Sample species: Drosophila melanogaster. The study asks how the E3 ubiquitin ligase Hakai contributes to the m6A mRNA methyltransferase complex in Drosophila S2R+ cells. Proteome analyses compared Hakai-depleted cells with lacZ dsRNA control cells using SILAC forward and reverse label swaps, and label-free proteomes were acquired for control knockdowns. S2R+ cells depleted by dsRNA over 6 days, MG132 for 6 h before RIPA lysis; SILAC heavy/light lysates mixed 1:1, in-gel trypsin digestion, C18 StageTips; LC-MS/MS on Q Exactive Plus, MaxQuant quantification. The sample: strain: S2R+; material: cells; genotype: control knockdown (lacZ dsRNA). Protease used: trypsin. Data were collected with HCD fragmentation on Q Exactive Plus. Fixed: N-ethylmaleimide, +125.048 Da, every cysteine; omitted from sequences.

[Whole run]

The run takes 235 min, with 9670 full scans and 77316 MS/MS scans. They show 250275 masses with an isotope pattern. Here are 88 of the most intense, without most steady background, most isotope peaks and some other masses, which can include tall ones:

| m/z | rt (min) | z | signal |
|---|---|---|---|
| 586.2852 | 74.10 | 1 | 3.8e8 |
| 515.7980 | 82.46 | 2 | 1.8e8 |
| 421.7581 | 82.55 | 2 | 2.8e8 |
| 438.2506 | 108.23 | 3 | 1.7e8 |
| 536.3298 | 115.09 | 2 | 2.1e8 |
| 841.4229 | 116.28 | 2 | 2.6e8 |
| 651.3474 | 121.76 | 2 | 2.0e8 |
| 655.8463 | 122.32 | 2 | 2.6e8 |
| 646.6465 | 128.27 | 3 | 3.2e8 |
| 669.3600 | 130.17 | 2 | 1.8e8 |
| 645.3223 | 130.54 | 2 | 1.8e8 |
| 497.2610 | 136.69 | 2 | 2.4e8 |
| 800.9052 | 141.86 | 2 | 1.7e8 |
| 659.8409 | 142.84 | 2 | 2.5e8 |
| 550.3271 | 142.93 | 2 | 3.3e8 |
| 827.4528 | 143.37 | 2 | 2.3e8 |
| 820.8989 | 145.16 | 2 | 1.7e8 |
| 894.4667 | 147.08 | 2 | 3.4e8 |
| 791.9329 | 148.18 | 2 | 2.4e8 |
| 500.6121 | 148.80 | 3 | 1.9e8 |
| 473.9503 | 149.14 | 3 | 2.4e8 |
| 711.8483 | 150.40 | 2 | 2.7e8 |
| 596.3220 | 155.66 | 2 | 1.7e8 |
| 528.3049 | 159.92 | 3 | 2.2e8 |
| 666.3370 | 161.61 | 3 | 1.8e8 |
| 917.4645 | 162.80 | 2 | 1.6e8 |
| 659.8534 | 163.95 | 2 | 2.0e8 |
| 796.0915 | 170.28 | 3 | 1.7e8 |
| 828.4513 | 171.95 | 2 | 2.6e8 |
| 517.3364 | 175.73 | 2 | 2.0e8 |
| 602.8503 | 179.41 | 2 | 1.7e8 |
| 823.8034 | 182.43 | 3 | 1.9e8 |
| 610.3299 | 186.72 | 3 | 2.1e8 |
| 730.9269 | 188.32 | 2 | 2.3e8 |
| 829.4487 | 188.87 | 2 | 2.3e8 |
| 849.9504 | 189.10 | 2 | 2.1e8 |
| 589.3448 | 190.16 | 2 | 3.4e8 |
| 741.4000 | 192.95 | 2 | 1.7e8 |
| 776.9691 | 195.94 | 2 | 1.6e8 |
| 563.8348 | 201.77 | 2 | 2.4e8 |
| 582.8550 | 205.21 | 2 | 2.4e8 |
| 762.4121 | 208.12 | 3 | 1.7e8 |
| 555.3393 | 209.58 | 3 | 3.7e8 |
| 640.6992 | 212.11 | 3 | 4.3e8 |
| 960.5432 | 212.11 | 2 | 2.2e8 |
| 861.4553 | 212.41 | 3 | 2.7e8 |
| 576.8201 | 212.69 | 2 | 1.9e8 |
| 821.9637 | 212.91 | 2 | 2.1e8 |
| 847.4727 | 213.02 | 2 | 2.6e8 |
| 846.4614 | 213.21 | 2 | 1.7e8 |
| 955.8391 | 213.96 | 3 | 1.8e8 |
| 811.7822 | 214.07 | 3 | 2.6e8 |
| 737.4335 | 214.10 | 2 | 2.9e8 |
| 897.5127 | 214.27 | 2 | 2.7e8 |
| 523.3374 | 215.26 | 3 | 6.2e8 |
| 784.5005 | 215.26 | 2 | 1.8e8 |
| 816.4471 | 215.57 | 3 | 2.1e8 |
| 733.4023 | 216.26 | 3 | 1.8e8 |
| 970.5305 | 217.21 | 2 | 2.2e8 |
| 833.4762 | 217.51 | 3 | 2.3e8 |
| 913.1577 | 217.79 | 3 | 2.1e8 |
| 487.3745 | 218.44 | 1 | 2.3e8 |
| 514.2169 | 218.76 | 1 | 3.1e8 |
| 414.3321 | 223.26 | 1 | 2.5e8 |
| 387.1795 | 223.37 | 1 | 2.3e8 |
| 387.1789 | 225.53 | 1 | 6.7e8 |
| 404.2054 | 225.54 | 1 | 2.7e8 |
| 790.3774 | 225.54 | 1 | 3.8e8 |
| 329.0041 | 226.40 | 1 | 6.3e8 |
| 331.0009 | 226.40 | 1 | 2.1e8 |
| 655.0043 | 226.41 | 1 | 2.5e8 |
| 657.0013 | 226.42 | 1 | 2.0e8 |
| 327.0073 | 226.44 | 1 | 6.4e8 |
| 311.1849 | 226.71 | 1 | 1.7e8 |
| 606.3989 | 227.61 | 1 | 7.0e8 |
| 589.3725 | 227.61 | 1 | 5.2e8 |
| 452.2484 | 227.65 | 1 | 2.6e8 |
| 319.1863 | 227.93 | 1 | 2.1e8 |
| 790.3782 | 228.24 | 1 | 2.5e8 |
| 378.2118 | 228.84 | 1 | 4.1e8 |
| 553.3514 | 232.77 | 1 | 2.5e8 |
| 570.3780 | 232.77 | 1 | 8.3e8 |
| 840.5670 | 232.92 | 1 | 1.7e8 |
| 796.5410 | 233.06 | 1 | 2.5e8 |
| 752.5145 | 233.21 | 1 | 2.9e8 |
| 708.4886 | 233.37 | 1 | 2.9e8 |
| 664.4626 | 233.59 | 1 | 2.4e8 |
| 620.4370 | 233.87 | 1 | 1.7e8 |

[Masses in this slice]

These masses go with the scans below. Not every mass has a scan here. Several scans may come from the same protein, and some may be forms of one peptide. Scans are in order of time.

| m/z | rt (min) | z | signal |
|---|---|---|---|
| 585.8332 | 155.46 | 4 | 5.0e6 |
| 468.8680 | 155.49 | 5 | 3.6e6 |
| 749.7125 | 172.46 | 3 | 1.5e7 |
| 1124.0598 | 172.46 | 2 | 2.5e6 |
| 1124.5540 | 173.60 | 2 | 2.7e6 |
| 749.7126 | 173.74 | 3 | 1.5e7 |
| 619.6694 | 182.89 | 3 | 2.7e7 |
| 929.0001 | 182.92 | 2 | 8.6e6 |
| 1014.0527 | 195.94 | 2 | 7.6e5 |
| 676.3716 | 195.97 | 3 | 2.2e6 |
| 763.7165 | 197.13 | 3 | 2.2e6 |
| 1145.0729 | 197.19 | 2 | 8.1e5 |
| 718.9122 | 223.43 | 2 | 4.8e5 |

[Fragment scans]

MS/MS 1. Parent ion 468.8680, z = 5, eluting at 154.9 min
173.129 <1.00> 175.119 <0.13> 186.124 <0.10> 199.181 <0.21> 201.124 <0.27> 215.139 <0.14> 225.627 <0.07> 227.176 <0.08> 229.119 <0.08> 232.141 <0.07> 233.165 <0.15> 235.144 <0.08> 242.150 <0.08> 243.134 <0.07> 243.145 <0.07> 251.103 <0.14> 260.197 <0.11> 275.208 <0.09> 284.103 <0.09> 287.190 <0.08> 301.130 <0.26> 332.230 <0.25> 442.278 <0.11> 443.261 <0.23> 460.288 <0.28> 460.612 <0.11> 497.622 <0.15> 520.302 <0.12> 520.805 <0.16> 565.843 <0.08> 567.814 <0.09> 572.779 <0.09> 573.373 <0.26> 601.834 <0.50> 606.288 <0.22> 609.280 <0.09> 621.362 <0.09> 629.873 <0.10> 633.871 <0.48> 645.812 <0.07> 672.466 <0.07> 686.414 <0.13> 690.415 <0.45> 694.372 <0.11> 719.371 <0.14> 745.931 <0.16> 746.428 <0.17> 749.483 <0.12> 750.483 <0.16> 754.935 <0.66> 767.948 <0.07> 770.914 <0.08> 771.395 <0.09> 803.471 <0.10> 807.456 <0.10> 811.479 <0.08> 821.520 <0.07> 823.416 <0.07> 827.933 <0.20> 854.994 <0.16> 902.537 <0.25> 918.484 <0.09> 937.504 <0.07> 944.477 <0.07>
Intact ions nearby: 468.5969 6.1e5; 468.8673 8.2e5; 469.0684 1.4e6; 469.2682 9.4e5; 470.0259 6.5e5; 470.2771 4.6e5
ID: LNKFESLELCRPVLLQGKK
Reliability: confident
From: Clathrin heavy chain (Chc, P29742)
Fragment matches:
173.129 <1.00>(unknown) 175.119 <0.13>(unknown) 186.124 <0.10>(unknown) 199.181 <0.21>(unknown) 201.124 <0.27>(unknown) 215.139 <0.14>(unknown) 225.627 <0.07>(unknown) 227.176 <0.08>(unknown) 229.119 <0.08>(unknown) 232.141 <0.07>(unknown) 233.165 <0.15>(unknown) 235.144 <0.08>(unknown) 242.150 <0.08>(unknown) 243.134 <0.07>(unknown) 243.145 <0.07>(b4-H2O 2+) 251.103 <0.14>(unknown) 260.197 <0.11>(unknown) 275.208 <0.09>(y2) 284.103 <0.09>(unknown) 287.190 <0.08>(y5 2+) 301.130 <0.26>(unknown) 332.230 <0.25>(y3) 442.278 <0.11>(y4-H2O) 443.261 <0.23>(y4-NH3) 460.288 <0.28>(y4) 460.612 <0.11>(y11 3+) 497.622 <0.15>(unknown) 520.302 <0.12>(unknown) 520.805 <0.16>(unknown) 565.843 <0.08>(unknown) 567.814 <0.09>(unknown) 572.779 <0.09>(unknown) 573.373 <0.26>(y5) 601.834 <0.50>(unknown) 606.288 <0.22>(unknown) 609.280 <0.09>(unknown) 621.362 <0.09>(unknown) 629.873 <0.10>(unknown) 633.871 <0.48>(y10 2+) 645.812 <0.07>(unknown) 672.466 <0.07>(unknown) 686.414 <0.13>(unknown) 690.415 <0.45>(y11 2+) 694.372 <0.11>(unknown) 719.371 <0.14>(b6) 745.931 <0.16>(y12-H2O 2+) 746.428 <0.17>(y12-NH3 2+) 749.483 <0.12>(unknown) 750.483 <0.16>(unknown) 754.935 <0.66>(y12 2+) 767.948 <0.07>(unknown) 770.914 <0.08>(unknown) 771.395 <0.09>(unknown) 803.471 <0.10>(unknown) 807.456 <0.10>(unknown) 811.479 <0.08>(y13 2+) 821.520 <0.07>(unknown) 823.416 <0.07>(unknown) 827.933 <0.20>(b13 2+) 854.994 <0.16>(y14 2+) 902.537 <0.25>(unknown) 918.484 <0.09>(unknown) 937.504 <0.07>(unknown) 944.477 <0.07>(b8-NH3)

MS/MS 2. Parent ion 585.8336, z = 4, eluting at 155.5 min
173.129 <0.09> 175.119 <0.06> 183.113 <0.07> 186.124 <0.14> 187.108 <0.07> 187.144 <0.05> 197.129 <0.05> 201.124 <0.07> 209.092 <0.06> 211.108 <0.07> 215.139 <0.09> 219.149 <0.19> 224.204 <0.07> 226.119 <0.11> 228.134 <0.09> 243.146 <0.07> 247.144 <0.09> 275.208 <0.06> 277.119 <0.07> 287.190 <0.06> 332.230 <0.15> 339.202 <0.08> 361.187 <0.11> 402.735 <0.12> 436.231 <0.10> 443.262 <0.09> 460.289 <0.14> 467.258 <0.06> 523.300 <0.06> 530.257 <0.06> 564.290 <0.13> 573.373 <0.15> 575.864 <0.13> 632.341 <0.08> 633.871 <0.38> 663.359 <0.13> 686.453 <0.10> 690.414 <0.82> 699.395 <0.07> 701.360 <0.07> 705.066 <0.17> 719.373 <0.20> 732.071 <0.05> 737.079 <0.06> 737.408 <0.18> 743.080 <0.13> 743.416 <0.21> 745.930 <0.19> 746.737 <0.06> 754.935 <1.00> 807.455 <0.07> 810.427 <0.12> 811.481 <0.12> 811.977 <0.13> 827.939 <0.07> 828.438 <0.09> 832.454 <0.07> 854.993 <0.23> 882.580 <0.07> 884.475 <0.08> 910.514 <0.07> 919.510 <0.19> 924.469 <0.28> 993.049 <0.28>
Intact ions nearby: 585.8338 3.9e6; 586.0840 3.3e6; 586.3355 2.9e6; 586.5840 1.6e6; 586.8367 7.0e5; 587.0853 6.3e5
Same neutral mass as scan 1, at another charge. Shared peaks include scan 1's y4, y5, y5 2+, y10 2+, y11 2+, y12 2+, y13 2+ and y14 2+.
ID: LNKFESLELCRPVLLQGKK
Reliability: confident
From: Clathrin heavy chain (Chc, P29742)
Fragment matches:
173.129 <0.09>(int. SL-CO) 175.119 <0.06>(unknown) 183.113 <0.07>(int. SL-H2O) 186.124 <0.14>(int. GK) 187.108 <0.07>(unknown) 187.144 <0.05>(unknown) 197.129 <0.05>(int. PV) 201.124 <0.07>(int. SL) 209.092 <0.06>(unknown) 211.108 <0.07>(b2-NH3) 215.139 <0.09>(unknown) 219.149 <0.19>(unknown) 224.204 <0.07>(unknown) 226.119 <0.11>(unknown) 228.134 <0.09>(b2) 243.146 <0.07>(b4-H2O 2+) 247.144 <0.09>(unknown) 275.208 <0.06>(y2) 277.119 <0.07>(int. FE) 287.190 <0.06>(y5 2+) 332.230 <0.15>(y3) 339.202 <0.08>(b3-NH3) 361.187 <0.11>(unknown) 402.735 <0.12>(unknown) 436.231 <0.10>(unknown) 443.262 <0.09>(y4-NH3) 460.289 <0.14>(y4) 467.258 <0.06>(unknown) 523.300 <0.06>(unknown) 530.257 <0.06>(unknown) 564.290 <0.13>(unknown) 573.373 <0.15>(y5) 575.864 <0.13>(unknown) 632.341 <0.08>(b5) 633.871 <0.38>(y10 2+) 663.359 <0.13>(unknown) 686.453 <0.10>(y6) 690.414 <0.82>(y11 2+) 699.395 <0.07>(unknown) 701.360 <0.07>(b6-H2O) 705.066 <0.17>(y17 3+) 719.373 <0.20>(b6) 732.071 <0.05>(b18 3+) 737.079 <0.06>(unknown) 737.408 <0.18>(unknown) 743.080 <0.13>(y18 3+) 743.416 <0.21>(y18 3+ 13C) 745.930 <0.19>(y12-H2O 2+) 746.737 <0.06>(unknown) 754.935 <1.00>(y12 2+) 807.455 <0.07>(unknown) 810.427 <0.12>(unknown) 811.481 <0.12>(y13 2+) 811.977 <0.13>(y13 2+ 13C) 827.939 <0.07>(b13 2+) 828.438 <0.09>(b13 2+ 13C) 832.454 <0.07>(b7) 854.993 <0.23>(y14 2+) 882.580 <0.07>(y8) 884.475 <0.08>(b14 2+) 910.514 <0.07>(y15-H2O 2+) 919.510 <0.19>(y15 2+) 924.469 <0.28>(unknown) 993.049 <0.28>(y16 2+)
Further peaks fit a co-eluting peptide: FVNFVQGFGR, charge 2, m/z 585.81; its peaks: y1 at 175.12, b2 at 247.14, b3 at 361.19, y4 at 436.23, y5 at 564.29, y6 at 663.36, y7 at 810.43, y8 at 924.47

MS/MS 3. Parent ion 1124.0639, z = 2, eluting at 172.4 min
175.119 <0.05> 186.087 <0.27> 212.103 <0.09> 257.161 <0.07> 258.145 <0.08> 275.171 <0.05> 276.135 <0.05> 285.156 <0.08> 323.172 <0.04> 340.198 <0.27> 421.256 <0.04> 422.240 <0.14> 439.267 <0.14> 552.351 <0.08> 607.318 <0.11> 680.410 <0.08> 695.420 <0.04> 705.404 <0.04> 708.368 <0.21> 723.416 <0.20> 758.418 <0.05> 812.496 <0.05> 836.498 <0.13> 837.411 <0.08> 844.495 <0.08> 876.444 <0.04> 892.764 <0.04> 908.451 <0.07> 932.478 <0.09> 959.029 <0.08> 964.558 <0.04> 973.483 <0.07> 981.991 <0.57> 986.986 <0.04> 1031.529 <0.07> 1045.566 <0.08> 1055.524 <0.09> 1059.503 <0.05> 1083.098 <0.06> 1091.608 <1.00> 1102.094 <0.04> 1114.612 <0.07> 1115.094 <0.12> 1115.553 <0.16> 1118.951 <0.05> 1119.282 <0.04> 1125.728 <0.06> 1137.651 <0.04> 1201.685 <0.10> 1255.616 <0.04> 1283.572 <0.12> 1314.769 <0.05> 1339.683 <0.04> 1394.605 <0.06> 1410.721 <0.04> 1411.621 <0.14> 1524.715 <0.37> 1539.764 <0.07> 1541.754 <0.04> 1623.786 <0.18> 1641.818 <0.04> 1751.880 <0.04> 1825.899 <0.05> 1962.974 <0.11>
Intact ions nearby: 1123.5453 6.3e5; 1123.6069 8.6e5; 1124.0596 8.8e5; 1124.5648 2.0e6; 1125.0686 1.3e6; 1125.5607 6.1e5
ID: ANVPNKVIQCFAETGQFQK
Reliability: confident
From: Clathrin heavy chain (Chc, P29742)
Fragment matches:
175.119 <0.05>(unknown) 186.087 <0.27>(b2) 212.103 <0.09>(int. PN) 257.161 <0.07>(a3) 258.145 <0.08>(y2-NH3) 275.171 <0.05>(y2) 276.135 <0.05>(int. QF) 285.156 <0.08>(b3) 323.172 <0.04>(unknown) 340.198 <0.27>(int. PNK) 421.256 <0.04>(unknown) 422.240 <0.14>(y3) 439.267 <0.14>(int. VPNK) 552.351 <0.08>(int. PNKVI) 607.318 <0.11>(y5) 680.410 <0.08>(int. PNKVIQ) 695.420 <0.04>(a7) 705.404 <0.04>(b7-H2O) 708.368 <0.21>(y6) 723.416 <0.20>(b7) 758.418 <0.05>(unknown) 812.496 <0.05>(unknown) 836.498 <0.13>(b8) 837.411 <0.08>(y7) 844.495 <0.08>(unknown) 876.444 <0.04>(y14 2+) 892.764 <0.04>(unknown) 908.451 <0.07>(y8) 932.478 <0.09>(unknown) 959.029 <0.08>(unknown) 964.558 <0.04>(b9) 973.483 <0.07>(y16-NH3 2+) 981.991 <0.57>(y16 2+) 986.986 <0.04>(b17 2+) 1031.529 <0.07>(y17 2+) 1045.566 <0.08>(unknown) 1055.524 <0.09>(y9) 1059.503 <0.05>(unknown) 1083.098 <0.06>(unknown) 1091.608 <1.00>(unknown) 1102.094 <0.04>(unknown) 1114.612 <0.07>(unknown) 1115.094 <0.12>(unknown) 1115.553 <0.16>(precursor-NH3 2+) 1118.951 <0.05>(unknown) 1119.282 <0.04>(unknown) 1125.728 <0.06>(unknown) 1137.651 <0.04>(unknown) 1201.685 <0.10>(unknown) 1255.616 <0.04>(unknown) 1283.572 <0.12>(y10) 1314.769 <0.05>(unknown) 1339.683 <0.04>(b11) 1394.605 <0.06>(y11-NH3) 1410.721 <0.04>(b12) 1411.621 <0.14>(y11) 1524.715 <0.37>(y12) 1539.764 <0.07>(b13) 1541.754 <0.04>(unknown) 1623.786 <0.18>(y13) 1641.818 <0.04>(unknown) 1751.880 <0.04>(y14) 1825.899 <0.05>(b16) 1962.974 <0.11>(y16)

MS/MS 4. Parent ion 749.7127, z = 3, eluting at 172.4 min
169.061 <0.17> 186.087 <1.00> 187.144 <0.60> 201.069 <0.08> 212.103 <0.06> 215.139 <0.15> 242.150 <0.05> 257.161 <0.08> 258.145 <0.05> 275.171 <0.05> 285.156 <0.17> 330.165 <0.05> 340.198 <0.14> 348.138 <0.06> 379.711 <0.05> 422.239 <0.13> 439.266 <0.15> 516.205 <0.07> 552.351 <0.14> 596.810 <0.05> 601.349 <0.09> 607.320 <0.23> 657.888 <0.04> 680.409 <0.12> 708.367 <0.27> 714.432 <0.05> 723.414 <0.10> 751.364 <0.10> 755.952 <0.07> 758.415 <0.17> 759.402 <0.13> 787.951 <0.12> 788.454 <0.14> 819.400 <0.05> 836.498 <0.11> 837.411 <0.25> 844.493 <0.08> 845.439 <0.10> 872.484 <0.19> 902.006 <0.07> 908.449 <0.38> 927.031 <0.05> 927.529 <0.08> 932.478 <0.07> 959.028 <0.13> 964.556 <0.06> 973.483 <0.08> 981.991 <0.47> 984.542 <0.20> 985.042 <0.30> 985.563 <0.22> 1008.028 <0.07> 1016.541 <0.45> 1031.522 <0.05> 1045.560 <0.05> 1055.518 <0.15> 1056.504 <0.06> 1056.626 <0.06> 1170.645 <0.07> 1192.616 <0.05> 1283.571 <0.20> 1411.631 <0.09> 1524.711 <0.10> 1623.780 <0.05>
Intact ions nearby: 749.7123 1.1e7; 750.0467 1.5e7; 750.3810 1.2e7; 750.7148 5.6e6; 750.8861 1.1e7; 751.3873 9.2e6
Same neutral mass as scan 3, in a different charge state and at about the same time. Recurring here: that scan's y8, y9, y10, y11, y12, y13, y16 2+ and y17 2+.
ID: ANVPNKVIQCFAETGQFQK
Reliability: confident
From: Clathrin heavy chain (Chc, P29742)
Fragment matches:
169.061 <0.17>(b2-NH3) 186.087 <1.00>(b2) 187.144 <0.60>(unknown) 201.069 <0.08>(unknown) 212.103 <0.06>(int. PN) 215.139 <0.15>(unknown) 242.150 <0.05>(int. IQ) 257.161 <0.08>(a3) 258.145 <0.05>(y2-NH3) 275.171 <0.05>(y2) 285.156 <0.17>(b3) 330.165 <0.05>(unknown) 340.198 <0.14>(int. PNK) 348.138 <0.06>(unknown) 379.711 <0.05>(unknown) 422.239 <0.13>(y3) 439.266 <0.15>(int. VPNK) 516.205 <0.07>(unknown) 552.351 <0.14>(int. PNKVI) 596.810 <0.05>(b10 2+) 601.349 <0.09>(unknown) 607.320 <0.23>(y5) 657.888 <0.04>(unknown) 680.409 <0.12>(int. PNKVIQ) 708.367 <0.27>(y6) 714.432 <0.05>(unknown) 723.414 <0.10>(b7) 751.364 <0.10>(unknown) 755.952 <0.07>(unknown) 758.415 <0.17>(unknown) 759.402 <0.13>(unknown) 787.951 <0.12>(unknown) 788.454 <0.14>(unknown) 819.400 <0.05>(y7-H2O) 836.498 <0.11>(b8) 837.411 <0.25>(y7) 844.493 <0.08>(unknown) 845.439 <0.10>(unknown) 872.484 <0.19>(unknown) 902.006 <0.07>(unknown) 908.449 <0.38>(y8) 927.031 <0.05>(unknown) 927.529 <0.08>(unknown) 932.478 <0.07>(unknown) 959.028 <0.13>(unknown) 964.556 <0.06>(b9) 973.483 <0.08>(y16-NH3 2+) 981.991 <0.47>(y16 2+) 984.542 <0.20>(unknown) 985.042 <0.30>(unknown) 985.563 <0.22>(unknown) 1008.028 <0.07>(unknown) 1016.541 <0.45>(unknown) 1031.522 <0.05>(y17 2+) 1045.560 <0.05>(unknown) 1055.518 <0.15>(y9) 1056.504 <0.06>(unknown) 1056.626 <0.06>(unknown) 1170.645 <0.07>(unknown) 1192.616 <0.05>(b10) 1283.571 <0.20>(y10) 1411.631 <0.09>(y11) 1524.711 <0.10>(y12) 1623.780 <0.05>(y13)

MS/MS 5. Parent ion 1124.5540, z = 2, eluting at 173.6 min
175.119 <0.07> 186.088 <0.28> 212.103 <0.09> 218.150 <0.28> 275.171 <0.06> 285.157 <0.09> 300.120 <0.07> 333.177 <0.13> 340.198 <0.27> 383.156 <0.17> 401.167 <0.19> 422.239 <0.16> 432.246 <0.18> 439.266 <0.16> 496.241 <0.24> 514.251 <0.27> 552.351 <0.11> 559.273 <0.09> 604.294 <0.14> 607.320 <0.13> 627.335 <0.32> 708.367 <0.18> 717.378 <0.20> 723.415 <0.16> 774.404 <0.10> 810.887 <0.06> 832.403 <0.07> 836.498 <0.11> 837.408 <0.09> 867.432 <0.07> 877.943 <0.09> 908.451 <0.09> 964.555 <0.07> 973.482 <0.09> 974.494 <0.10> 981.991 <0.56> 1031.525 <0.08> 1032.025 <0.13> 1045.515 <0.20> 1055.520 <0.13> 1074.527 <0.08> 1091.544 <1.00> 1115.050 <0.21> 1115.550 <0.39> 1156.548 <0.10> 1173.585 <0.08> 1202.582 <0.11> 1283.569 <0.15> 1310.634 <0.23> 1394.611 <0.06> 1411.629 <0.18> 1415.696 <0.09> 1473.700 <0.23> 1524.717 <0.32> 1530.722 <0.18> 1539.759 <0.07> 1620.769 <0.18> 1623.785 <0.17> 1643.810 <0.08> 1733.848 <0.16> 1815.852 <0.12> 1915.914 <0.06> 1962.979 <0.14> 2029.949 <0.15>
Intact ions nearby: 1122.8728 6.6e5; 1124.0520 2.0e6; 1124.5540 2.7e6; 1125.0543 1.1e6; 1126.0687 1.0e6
ID: ANVPNKVIQCFAETGQFQK via the M+1 peak
Reliability: fairly confident
From: Clathrin heavy chain (Chc, P29742)
Fragment matches:
175.119 <0.07>(unknown) 186.088 <0.28>(b2) 212.103 <0.09>(unknown) 218.150 <0.28>(unknown) 275.171 <0.06>(y2) 285.157 <0.09>(b3) 300.120 <0.07>(unknown) 333.177 <0.13>(unknown) 340.198 <0.27>(int. PNK) 383.156 <0.17>(unknown) 401.167 <0.19>(unknown) 422.239 <0.16>(y3) 432.246 <0.18>(unknown) 439.266 <0.16>(int. VPNK) 496.241 <0.24>(unknown) 514.251 <0.27>(unknown) 552.351 <0.11>(int. PNKVI) 559.273 <0.09>(unknown) 604.294 <0.14>(unknown) 607.320 <0.13>(y5) 627.335 <0.32>(unknown) 708.367 <0.18>(y6) 717.378 <0.20>(unknown) 723.415 <0.16>(b7) 774.404 <0.10>(unknown) 810.887 <0.06>(unknown) 832.403 <0.07>(unknown) 836.498 <0.11>(b8) 837.408 <0.09>(y7) 867.432 <0.07>(y14-H2O 2+) 877.943 <0.09>(unknown) 908.451 <0.09>(y8) 964.555 <0.07>(b9) 973.482 <0.09>(y16-NH3 2+) 974.494 <0.10>(unknown) 981.991 <0.56>(y16 2+) 1031.525 <0.08>(y17 2+) 1032.025 <0.13>(y17 2+ 13C) 1045.515 <0.20>(unknown) 1055.520 <0.13>(y9) 1074.527 <0.08>(unknown) 1091.544 <1.00>(unknown) 1115.050 <0.21>(precursor-H2O 2+) 1115.550 <0.39>(precursor-NH3 2+) 1156.548 <0.10>(unknown) 1173.585 <0.08>(unknown) 1202.582 <0.11>(unknown) 1283.569 <0.15>(y10) 1310.634 <0.23>(unknown) 1394.611 <0.06>(y11-NH3) 1411.629 <0.18>(y11) 1415.696 <0.09>(unknown) 1473.700 <0.23>(unknown) 1524.717 <0.32>(y12) 1530.722 <0.18>(unknown) 1539.759 <0.07>(b13) 1620.769 <0.18>(unknown) 1623.785 <0.17>(y13) 1643.810 <0.08>(unknown) 1733.848 <0.16>(unknown) 1815.852 <0.12>(unknown) 1915.914 <0.06>(unknown) 1962.979 <0.14>(y16) 2029.949 <0.15>(unknown)

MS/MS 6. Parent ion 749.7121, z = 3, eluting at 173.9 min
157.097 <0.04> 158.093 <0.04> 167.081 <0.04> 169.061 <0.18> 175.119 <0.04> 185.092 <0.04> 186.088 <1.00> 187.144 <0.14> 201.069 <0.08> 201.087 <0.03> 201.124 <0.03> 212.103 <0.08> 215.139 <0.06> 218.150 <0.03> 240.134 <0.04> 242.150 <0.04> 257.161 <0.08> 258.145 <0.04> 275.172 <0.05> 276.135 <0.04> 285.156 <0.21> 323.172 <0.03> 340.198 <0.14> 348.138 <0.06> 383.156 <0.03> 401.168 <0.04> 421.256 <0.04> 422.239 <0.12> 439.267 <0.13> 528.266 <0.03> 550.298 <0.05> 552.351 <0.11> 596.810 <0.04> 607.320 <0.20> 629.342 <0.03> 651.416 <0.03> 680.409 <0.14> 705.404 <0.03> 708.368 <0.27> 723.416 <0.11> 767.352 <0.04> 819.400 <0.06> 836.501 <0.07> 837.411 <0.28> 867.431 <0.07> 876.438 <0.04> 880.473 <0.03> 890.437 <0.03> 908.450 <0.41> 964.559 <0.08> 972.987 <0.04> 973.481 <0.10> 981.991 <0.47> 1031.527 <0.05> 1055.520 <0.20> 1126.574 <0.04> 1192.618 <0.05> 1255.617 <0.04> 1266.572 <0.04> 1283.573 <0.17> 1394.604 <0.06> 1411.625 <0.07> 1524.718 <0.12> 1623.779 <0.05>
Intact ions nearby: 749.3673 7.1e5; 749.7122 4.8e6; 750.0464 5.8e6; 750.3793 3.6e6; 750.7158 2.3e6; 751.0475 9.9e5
The same neutral mass as scan 3, in a different charge state, but 2 min later. Shared peaks include that scan's y9, y10, y11, y12, y13, y14 2+, y16 2+ and y17 2+.
ID: ANVPNKVIQCFAETGQFQK
Reliability: confident
From: Clathrin heavy chain (Chc, P29742)
Fragment matches:
157.097 <0.04>(unknown) 158.093 <0.04>(a2) 167.081 <0.04>(unknown) 169.061 <0.18>(b2-NH3) 175.119 <0.04>(unknown) 185.092 <0.04>(unknown) 186.088 <1.00>(b2) 187.144 <0.14>(unknown) 201.069 <0.08>(unknown) 201.087 <0.03>(int. AE) 201.124 <0.03>(unknown) 212.103 <0.08>(int. PN) 215.139 <0.06>(unknown) 218.150 <0.03>(unknown) 240.134 <0.04>(unknown) 242.150 <0.04>(int. IQ) 257.161 <0.08>(a3) 258.145 <0.04>(y2-NH3) 275.172 <0.05>(y2) 276.135 <0.04>(int. QF) 285.156 <0.21>(b3) 323.172 <0.03>(unknown) 340.198 <0.14>(int. PNK) 348.138 <0.06>(unknown) 383.156 <0.03>(unknown) 401.168 <0.04>(unknown) 421.256 <0.04>(unknown) 422.239 <0.12>(y3) 439.267 <0.13>(int. VPNK) 528.266 <0.03>(y9 2+) 550.298 <0.05>(y4) 552.351 <0.11>(int. PNKVI) 596.810 <0.04>(b10 2+) 607.320 <0.20>(y5) 629.342 <0.03>(unknown) 651.416 <0.03>(unknown) 680.409 <0.14>(int. PNKVIQ) 705.404 <0.03>(b7-H2O) 708.368 <0.27>(y6) 723.416 <0.11>(b7) 767.352 <0.04>(unknown) 819.400 <0.06>(y7-H2O) 836.501 <0.07>(b8) 837.411 <0.28>(y7) 867.431 <0.07>(y14-H2O 2+) 876.438 <0.04>(y14 2+) 880.473 <0.03>(unknown) 890.437 <0.03>(y8-H2O) 908.450 <0.41>(y8) 964.559 <0.08>(b9) 972.987 <0.04>(y16-H2O 2+) 973.481 <0.10>(y16-NH3 2+) 981.991 <0.47>(y16 2+) 1031.527 <0.05>(y17 2+) 1055.520 <0.20>(y9) 1126.574 <0.04>(unknown) 1192.618 <0.05>(b10) 1255.617 <0.04>(unknown) 1266.572 <0.04>(unknown) 1283.573 <0.17>(y10) 1394.604 <0.06>(y11-NH3) 1411.625 <0.07>(y11) 1524.718 <0.12>(y12) 1623.779 <0.05>(y13)

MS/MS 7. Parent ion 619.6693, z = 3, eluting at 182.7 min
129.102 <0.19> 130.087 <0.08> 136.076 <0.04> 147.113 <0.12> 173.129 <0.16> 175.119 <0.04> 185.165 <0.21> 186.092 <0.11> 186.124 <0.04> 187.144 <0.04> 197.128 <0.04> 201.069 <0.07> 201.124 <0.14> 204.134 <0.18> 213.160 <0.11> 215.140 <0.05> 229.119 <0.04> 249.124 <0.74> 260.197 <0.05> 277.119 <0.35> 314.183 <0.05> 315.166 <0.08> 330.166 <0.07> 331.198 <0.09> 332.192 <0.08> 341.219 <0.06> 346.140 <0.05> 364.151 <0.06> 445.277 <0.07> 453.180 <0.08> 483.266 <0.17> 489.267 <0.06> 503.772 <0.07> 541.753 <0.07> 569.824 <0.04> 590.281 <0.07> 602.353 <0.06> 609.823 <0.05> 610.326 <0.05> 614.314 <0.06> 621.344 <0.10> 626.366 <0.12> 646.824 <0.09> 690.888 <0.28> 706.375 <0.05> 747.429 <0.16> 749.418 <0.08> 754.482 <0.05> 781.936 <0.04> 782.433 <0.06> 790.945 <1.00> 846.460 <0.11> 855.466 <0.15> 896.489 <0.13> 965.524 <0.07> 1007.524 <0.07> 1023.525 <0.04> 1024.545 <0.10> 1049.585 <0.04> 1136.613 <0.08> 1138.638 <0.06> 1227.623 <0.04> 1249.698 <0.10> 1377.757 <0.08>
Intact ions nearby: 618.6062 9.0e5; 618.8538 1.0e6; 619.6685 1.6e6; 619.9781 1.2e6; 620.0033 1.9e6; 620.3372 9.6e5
ID: FESLELCRPVLLQGK
Reliability: confident
From: Clathrin heavy chain (Chc, P29742)
Fragment matches:
129.102 <0.19>(y1-H2O) 130.087 <0.08>(y1-NH3) 136.076 <0.04>(unknown) 147.113 <0.12>(y1) 173.129 <0.16>(int. SL-CO) 175.119 <0.04>(unknown) 185.165 <0.21>(int. VL-CO) 186.092 <0.11>(unknown) 186.124 <0.04>(y2-H2O) 187.144 <0.04>(unknown) 197.128 <0.04>(int. PV) 201.069 <0.07>(unknown) 201.124 <0.14>(int. SL) 204.134 <0.18>(y2) 213.160 <0.11>(int. VL) 215.140 <0.05>(unknown) 229.119 <0.04>(unknown) 249.124 <0.74>(a2) 260.197 <0.05>(unknown) 277.119 <0.35>(b2) 314.183 <0.05>(y3-H2O) 315.166 <0.08>(y3-NH3) 330.166 <0.07>(int. ESL) 331.198 <0.09>(unknown) 332.192 <0.08>(y3) 341.219 <0.06>(unknown) 346.140 <0.05>(b3-H2O) 364.151 <0.06>(b3) 445.277 <0.07>(y4) 453.180 <0.08>(unknown) 483.266 <0.17>(unknown) 489.267 <0.06>(unknown) 503.772 <0.07>(unknown) 541.753 <0.07>(unknown) 569.824 <0.04>(y9 2+) 590.281 <0.07>(unknown) 602.353 <0.06>(unknown) 609.823 <0.05>(unknown) 610.326 <0.05>(unknown) 614.314 <0.06>(unknown) 621.344 <0.10>(unknown) 626.366 <0.12>(y10 2+) 646.824 <0.09>(unknown) 690.888 <0.28>(y11 2+) 706.375 <0.05>(unknown) 747.429 <0.16>(y12 2+) 749.418 <0.08>(unknown) 754.482 <0.05>(y7) 781.936 <0.04>(y13-H2O 2+) 782.433 <0.06>(y13-NH3 2+) 790.945 <1.00>(y13 2+) 846.460 <0.11>(y14-H2O 2+) 855.466 <0.15>(y14 2+) 896.489 <0.13>(unknown) 965.524 <0.07>(unknown) 1007.524 <0.07>(unknown) 1023.525 <0.04>(unknown) 1024.545 <0.10>(unknown) 1049.585 <0.04>(unknown) 1136.613 <0.08>(unknown) 1138.638 <0.06>(y9) 1227.623 <0.04>(unknown) 1249.698 <0.10>(unknown) 1377.757 <0.08>(unknown)

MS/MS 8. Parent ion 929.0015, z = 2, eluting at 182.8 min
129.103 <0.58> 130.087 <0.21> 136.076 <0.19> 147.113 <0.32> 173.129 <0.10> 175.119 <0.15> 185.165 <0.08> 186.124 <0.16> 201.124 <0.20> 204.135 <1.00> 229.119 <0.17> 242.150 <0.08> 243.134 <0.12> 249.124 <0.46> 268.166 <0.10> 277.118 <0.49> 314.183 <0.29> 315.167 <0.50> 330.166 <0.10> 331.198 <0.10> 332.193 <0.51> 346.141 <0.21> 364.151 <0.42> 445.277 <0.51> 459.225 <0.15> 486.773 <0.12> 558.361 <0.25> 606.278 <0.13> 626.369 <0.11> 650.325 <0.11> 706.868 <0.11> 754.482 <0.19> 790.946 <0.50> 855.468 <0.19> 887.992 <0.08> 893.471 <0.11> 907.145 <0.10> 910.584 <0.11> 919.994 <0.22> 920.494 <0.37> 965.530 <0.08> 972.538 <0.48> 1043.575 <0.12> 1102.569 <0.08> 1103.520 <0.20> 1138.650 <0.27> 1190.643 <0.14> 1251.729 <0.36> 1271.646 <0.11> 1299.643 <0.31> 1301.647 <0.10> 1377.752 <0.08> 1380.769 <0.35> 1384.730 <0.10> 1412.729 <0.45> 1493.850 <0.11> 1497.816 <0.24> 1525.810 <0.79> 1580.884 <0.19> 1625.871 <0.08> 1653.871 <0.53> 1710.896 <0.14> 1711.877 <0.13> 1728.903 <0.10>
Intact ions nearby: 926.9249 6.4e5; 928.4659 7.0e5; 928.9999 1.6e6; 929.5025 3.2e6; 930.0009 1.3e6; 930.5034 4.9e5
The same neutral mass as scan 7, in a different charge state and at about the same time. Shared peaks include scan 7's y2, y3, y4, y7, y9, y10 2+, y13 2+ and y14 2+.
ID: FESLELCRPVLLQGK
Reliability: confident
From: Clathrin heavy chain (Chc, P29742)
Fragment matches:
129.103 <0.58>(y1-H2O) 130.087 <0.21>(y1-NH3) 136.076 <0.19>(unknown) 147.113 <0.32>(y1) 173.129 <0.10>(int. SL-CO) 175.119 <0.15>(unknown) 185.165 <0.08>(unknown) 186.124 <0.16>(y2-H2O) 201.124 <0.20>(int. SL) 204.135 <1.00>(y2) 229.119 <0.17>(unknown) 242.150 <0.08>(int. LQ) 243.134 <0.12>(int. LE) 249.124 <0.46>(a2) 268.166 <0.10>(unknown) 277.118 <0.49>(b2) 314.183 <0.29>(y3-H2O) 315.167 <0.50>(y3-NH3) 330.166 <0.10>(int. ESL) 331.198 <0.10>(unknown) 332.193 <0.51>(y3) 346.141 <0.21>(b3-H2O) 364.151 <0.42>(b3) 445.277 <0.51>(y4) 459.225 <0.15>(b4-H2O) 486.773 <0.12>(unknown) 558.361 <0.25>(y5) 606.278 <0.13>(b5) 626.369 <0.11>(y10 2+) 650.325 <0.11>(b10 2+) 706.868 <0.11>(b11 2+) 754.482 <0.19>(y7) 790.946 <0.50>(y13 2+) 855.468 <0.19>(y14 2+) 887.992 <0.08>(unknown) 893.471 <0.11>(unknown) 907.145 <0.10>(unknown) 910.584 <0.11>(y8) 919.994 <0.22>(precursor-H2O 2+) 920.494 <0.37>(precursor-NH3 2+) 965.530 <0.08>(unknown) 972.538 <0.48>(unknown) 1043.575 <0.12>(unknown) 1102.569 <0.08>(unknown) 1103.520 <0.20>(b8) 1138.650 <0.27>(y9) 1190.643 <0.14>(unknown) 1251.729 <0.36>(y10) 1271.646 <0.11>(a10) 1299.643 <0.31>(b10) 1301.647 <0.10>(unknown) 1377.752 <0.08>(unknown) 1380.769 <0.35>(y11) 1384.730 <0.10>(a11) 1412.729 <0.45>(b11) 1493.850 <0.11>(y12) 1497.816 <0.24>(a12) 1525.810 <0.79>(b12) 1580.884 <0.19>(y13) 1625.871 <0.08>(a13) 1653.871 <0.53>(b13) 1710.896 <0.14>(b14) 1711.877 <0.13>(unknown) 1728.903 <0.10>(unknown)

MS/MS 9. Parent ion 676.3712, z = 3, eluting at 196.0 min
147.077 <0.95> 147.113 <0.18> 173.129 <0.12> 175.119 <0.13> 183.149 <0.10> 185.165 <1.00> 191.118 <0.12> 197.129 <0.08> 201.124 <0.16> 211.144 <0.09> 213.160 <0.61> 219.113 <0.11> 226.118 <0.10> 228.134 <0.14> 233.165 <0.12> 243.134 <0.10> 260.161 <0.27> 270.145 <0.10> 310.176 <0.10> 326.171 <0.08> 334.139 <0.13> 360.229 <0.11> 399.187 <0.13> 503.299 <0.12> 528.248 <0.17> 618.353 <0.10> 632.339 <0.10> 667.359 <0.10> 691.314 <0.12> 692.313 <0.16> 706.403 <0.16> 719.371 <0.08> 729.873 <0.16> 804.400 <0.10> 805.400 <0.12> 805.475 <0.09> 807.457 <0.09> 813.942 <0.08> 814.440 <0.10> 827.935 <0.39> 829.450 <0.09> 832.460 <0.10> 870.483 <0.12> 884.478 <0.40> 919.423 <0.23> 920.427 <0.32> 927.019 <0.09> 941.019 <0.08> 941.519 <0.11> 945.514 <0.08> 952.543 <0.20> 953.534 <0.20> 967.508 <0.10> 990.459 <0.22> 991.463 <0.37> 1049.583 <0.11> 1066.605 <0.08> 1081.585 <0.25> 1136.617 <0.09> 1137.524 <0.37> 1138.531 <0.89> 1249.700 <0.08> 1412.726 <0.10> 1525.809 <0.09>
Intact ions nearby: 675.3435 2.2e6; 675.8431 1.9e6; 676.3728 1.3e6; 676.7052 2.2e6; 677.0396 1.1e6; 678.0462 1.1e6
Against scan 1, this peptide measures about 313.21 Da lighter. Shared peaks include scan 1's b6 and b13 2+. Moved by the same mass: that scan's y4 to 147.08 (y1 here), y5 to 260.16 (y2 here).
ID: LNKFESLELCRPVLLQ
Reliability: confident
From: Clathrin heavy chain (Chc, P29742)
Fragment matches:
147.077 <0.95>(y1) 147.113 <0.18>(unknown) 173.129 <0.12>(unknown) 175.119 <0.13>(unknown) 183.149 <0.10>(unknown) 185.165 <1.00>(unknown) 191.118 <0.12>(unknown) 197.129 <0.08>(unknown) 201.124 <0.16>(unknown) 211.144 <0.09>(unknown) 213.160 <0.61>(unknown) 219.113 <0.11>(unknown) 226.118 <0.10>(unknown) 228.134 <0.14>(b2) 233.165 <0.12>(unknown) 243.134 <0.10>(y2-NH3) 260.161 <0.27>(y2) 270.145 <0.10>(unknown) 310.176 <0.10>(unknown) 326.171 <0.08>(unknown) 334.139 <0.13>(unknown) 360.229 <0.11>(unknown) 399.187 <0.13>(unknown) 503.299 <0.12>(b4) 528.248 <0.17>(unknown) 618.353 <0.10>(unknown) 632.339 <0.10>(b5) 667.359 <0.10>(unknown) 691.314 <0.12>(unknown) 692.313 <0.16>(unknown) 706.403 <0.16>(unknown) 719.371 <0.08>(b6) 729.873 <0.16>(b11 2+) 804.400 <0.10>(unknown) 805.400 <0.12>(unknown) 805.475 <0.09>(unknown) 807.457 <0.09>(unknown) 813.942 <0.08>(unknown) 814.440 <0.10>(b7-H2O) 827.935 <0.39>(b13 2+) 829.450 <0.09>(unknown) 832.460 <0.10>(b7) 870.483 <0.12>(unknown) 884.478 <0.40>(b14 2+) 919.423 <0.23>(unknown) 920.427 <0.32>(unknown) 927.019 <0.09>(unknown) 941.019 <0.08>(b15 2+) 941.519 <0.11>(b15 2+ 13C) 945.514 <0.08>(unknown) 952.543 <0.20>(unknown) 953.534 <0.20>(y7) 967.508 <0.10>(unknown) 990.459 <0.22>(unknown) 991.463 <0.37>(unknown) 1049.583 <0.11>(y8-NH3) 1066.605 <0.08>(y8) 1081.585 <0.25>(unknown) 1136.617 <0.09>(unknown) 1137.524 <0.37>(unknown) 1138.531 <0.89>(unknown) 1249.700 <0.08>(unknown) 1412.726 <0.10>(unknown) 1525.809 <0.09>(unknown)

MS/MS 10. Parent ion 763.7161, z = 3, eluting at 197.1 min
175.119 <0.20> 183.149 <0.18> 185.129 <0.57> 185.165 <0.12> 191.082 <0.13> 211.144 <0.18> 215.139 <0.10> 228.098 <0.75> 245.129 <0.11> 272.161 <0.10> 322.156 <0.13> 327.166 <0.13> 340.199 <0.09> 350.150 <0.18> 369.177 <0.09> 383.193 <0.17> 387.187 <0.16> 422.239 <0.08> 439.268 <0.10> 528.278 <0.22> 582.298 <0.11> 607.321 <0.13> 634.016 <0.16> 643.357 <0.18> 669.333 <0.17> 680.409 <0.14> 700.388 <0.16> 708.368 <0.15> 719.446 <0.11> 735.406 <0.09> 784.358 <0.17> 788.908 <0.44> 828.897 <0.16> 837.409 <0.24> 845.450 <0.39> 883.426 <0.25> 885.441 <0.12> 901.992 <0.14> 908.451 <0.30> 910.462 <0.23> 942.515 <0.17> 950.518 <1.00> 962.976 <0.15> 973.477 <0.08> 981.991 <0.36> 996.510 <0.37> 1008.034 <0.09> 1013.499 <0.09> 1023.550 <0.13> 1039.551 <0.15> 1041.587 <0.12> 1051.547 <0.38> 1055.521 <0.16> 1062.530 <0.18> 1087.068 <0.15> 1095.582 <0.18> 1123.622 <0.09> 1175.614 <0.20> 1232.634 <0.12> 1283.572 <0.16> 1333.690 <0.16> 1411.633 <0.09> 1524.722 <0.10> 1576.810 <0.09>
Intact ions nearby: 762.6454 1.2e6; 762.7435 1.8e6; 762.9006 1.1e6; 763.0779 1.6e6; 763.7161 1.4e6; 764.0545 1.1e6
Against scan 4, this peptide measures about 42.01 Da heavier. Shared peaks include scan 4's y6, y7, y8, y9, y10, y11, y12 and y16 2+. Shifted by that mass: scan 4's b2 to 228.10, b3 to 327.17.
ID: (ac)-ANVPNKVIQCFAETGQFQK
Reliability: fairly confident
From: Clathrin heavy chain (Chc, P29742)
Fragment matches:
175.119 <0.20>(unknown) 183.149 <0.18>(unknown) 185.129 <0.57>(unknown) 185.165 <0.12>(unknown) 191.082 <0.13>(unknown) 211.144 <0.18>(unknown) 215.139 <0.10>(unknown) 228.098 <0.75>(b2) 245.129 <0.11>(unknown) 272.161 <0.10>(unknown) 322.156 <0.13>(unknown) 327.166 <0.13>(b3) 340.199 <0.09>(int. PNK) 350.150 <0.18>(unknown) 369.177 <0.09>(unknown) 383.193 <0.17>(unknown) 387.187 <0.16>(unknown) 422.239 <0.08>(y3) 439.268 <0.10>(int. VPNK) 528.278 <0.22>(unknown) 582.298 <0.11>(unknown) 607.321 <0.13>(y5) 634.016 <0.16>(unknown) 643.357 <0.18>(unknown) 669.333 <0.17>(unknown) 680.409 <0.14>(int. PNKVIQ) 700.388 <0.16>(unknown) 708.368 <0.15>(y6) 719.446 <0.11>(unknown) 735.406 <0.09>(unknown) 784.358 <0.17>(unknown) 788.908 <0.44>(unknown) 828.897 <0.16>(unknown) 837.409 <0.24>(y7) 845.450 <0.39>(unknown) 883.426 <0.25>(unknown) 885.441 <0.12>(unknown) 901.992 <0.14>(unknown) 908.451 <0.30>(y8) 910.462 <0.23>(unknown) 942.515 <0.17>(unknown) 950.518 <1.00>(unknown) 962.976 <0.15>(unknown) 973.477 <0.08>(y16-NH3 2+) 981.991 <0.36>(y16 2+) 996.510 <0.37>(unknown) 1008.034 <0.09>(unknown) 1013.499 <0.09>(unknown) 1023.550 <0.13>(unknown) 1039.551 <0.15>(unknown) 1041.587 <0.12>(unknown) 1051.547 <0.38>(unknown) 1055.521 <0.16>(y9) 1062.530 <0.18>(unknown) 1087.068 <0.15>(unknown) 1095.582 <0.18>(unknown) 1123.622 <0.09>(unknown) 1175.614 <0.20>(unknown) 1232.634 <0.12>(unknown) 1283.572 <0.16>(y10) 1333.690 <0.16>(unknown) 1411.633 <0.09>(y11) 1524.722 <0.10>(y12) 1576.810 <0.09>(unknown)

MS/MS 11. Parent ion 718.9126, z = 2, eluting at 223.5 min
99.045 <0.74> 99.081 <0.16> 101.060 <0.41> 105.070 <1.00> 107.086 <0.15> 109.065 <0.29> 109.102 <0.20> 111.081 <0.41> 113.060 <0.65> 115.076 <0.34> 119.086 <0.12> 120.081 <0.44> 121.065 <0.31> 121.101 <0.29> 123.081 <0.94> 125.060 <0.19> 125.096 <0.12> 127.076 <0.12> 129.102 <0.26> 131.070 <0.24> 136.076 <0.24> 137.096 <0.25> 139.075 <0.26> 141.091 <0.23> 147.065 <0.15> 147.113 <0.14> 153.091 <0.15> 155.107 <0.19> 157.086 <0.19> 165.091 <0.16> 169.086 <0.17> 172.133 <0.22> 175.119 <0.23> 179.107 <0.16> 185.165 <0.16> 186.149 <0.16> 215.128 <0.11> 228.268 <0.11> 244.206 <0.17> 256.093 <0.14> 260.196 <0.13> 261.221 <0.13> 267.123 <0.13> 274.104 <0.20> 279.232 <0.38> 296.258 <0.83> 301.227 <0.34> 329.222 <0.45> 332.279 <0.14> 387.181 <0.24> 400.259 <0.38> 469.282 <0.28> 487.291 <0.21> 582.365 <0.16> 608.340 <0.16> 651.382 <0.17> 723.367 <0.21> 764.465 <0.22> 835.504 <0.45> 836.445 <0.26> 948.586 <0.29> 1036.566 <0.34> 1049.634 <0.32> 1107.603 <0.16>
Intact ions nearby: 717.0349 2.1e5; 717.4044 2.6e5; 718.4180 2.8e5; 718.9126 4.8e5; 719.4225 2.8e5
ID: ASDLTLALSIYLR via the M+1 peak
Reliability: fairly confident
From: Clathrin heavy chain (Chc, P29742)
Fragment matches:
99.045 <0.74>(unknown) 99.081 <0.16>(unknown) 101.060 <0.41>(unknown) 105.070 <1.00>(unknown) 107.086 <0.15>(unknown) 109.065 <0.29>(unknown) 109.102 <0.20>(unknown) 111.081 <0.41>(unknown) 113.060 <0.65>(unknown) 115.076 <0.34>(unknown) 119.086 <0.12>(unknown) 120.081 <0.44>(unknown) 121.065 <0.31>(unknown) 121.101 <0.29>(unknown) 123.081 <0.94>(unknown) 125.060 <0.19>(unknown) 125.096 <0.12>(unknown) 127.076 <0.12>(unknown) 129.102 <0.26>(unknown) 131.070 <0.24>(unknown) 136.076 <0.24>(immonium Y) 137.096 <0.25>(unknown) 139.075 <0.26>(unknown) 141.091 <0.23>(unknown) 147.065 <0.15>(unknown) 147.113 <0.14>(unknown) 153.091 <0.15>(unknown) 155.107 <0.19>(unknown) 157.086 <0.19>(unknown) 165.091 <0.16>(unknown) 169.086 <0.17>(unknown) 172.133 <0.22>(unknown) 175.119 <0.23>(y1) 179.107 <0.16>(unknown) 185.165 <0.16>(unknown) 186.149 <0.16>(unknown) 215.128 <0.11>(unknown) 228.268 <0.11>(unknown) 244.206 <0.17>(unknown) 256.093 <0.14>(b3-H2O) 260.196 <0.13>(unknown) 261.221 <0.13>(unknown) 267.123 <0.13>(unknown) 274.104 <0.20>(b3) 279.232 <0.38>(unknown) 296.258 <0.83>(unknown) 301.227 <0.34>(unknown) 329.222 <0.45>(unknown) 332.279 <0.14>(unknown) 387.181 <0.24>(unknown) 400.259 <0.38>(unknown) 469.282 <0.28>(unknown) 487.291 <0.21>(unknown) 582.365 <0.16>(unknown) 608.340 <0.16>(unknown) 651.382 <0.17>(y5) 723.367 <0.21>(unknown) 764.465 <0.22>(y6) 835.504 <0.45>(y7) 836.445 <0.26>(unknown) 948.586 <0.29>(y8) 1036.566 <0.34>(unknown) 1049.634 <0.32>(y9) 1107.603 <0.16>(unknown)

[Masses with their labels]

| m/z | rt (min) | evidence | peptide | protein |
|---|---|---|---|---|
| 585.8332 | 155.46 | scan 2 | LNKFESLELCRPVLLQGKK | Chc |
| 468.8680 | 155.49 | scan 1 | LNKFESLELCRPVLLQGKK | Chc |
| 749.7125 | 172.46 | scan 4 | ANVPNKVIQCFAETGQFQK | Chc |
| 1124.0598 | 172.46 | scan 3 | ANVPNKVIQCFAETGQFQK | Chc |
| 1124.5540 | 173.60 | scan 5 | ANVPNKVIQCFAETGQFQK via the M+1 peak | Chc |
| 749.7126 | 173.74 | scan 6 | ANVPNKVIQCFAETGQFQK | Chc |
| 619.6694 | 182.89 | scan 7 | FESLELCRPVLLQGK | Chc |
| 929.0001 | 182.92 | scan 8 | FESLELCRPVLLQGK | Chc |
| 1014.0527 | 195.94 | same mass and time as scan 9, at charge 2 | LNKFESLELCRPVLLQ | Chc |
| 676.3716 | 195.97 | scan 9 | LNKFESLELCRPVLLQ | Chc |
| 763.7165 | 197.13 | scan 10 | (ac)-ANVPNKVIQCFAETGQFQK | Chc |
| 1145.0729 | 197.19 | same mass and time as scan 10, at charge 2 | (ac)-ANVPNKVIQCFAETGQFQK | Chc |
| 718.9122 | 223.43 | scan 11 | ASDLTLALSIYLR via the M+1 peak | Chc |

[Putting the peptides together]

- Scans 1, 2, 3, 4, 5, 6, 7, 8, 9, 10 and 11: 5 peptides of Clathrin heavy chain (Chc, P29742). These scans cover residues 428-446 and 470-501 of its 1678 residues.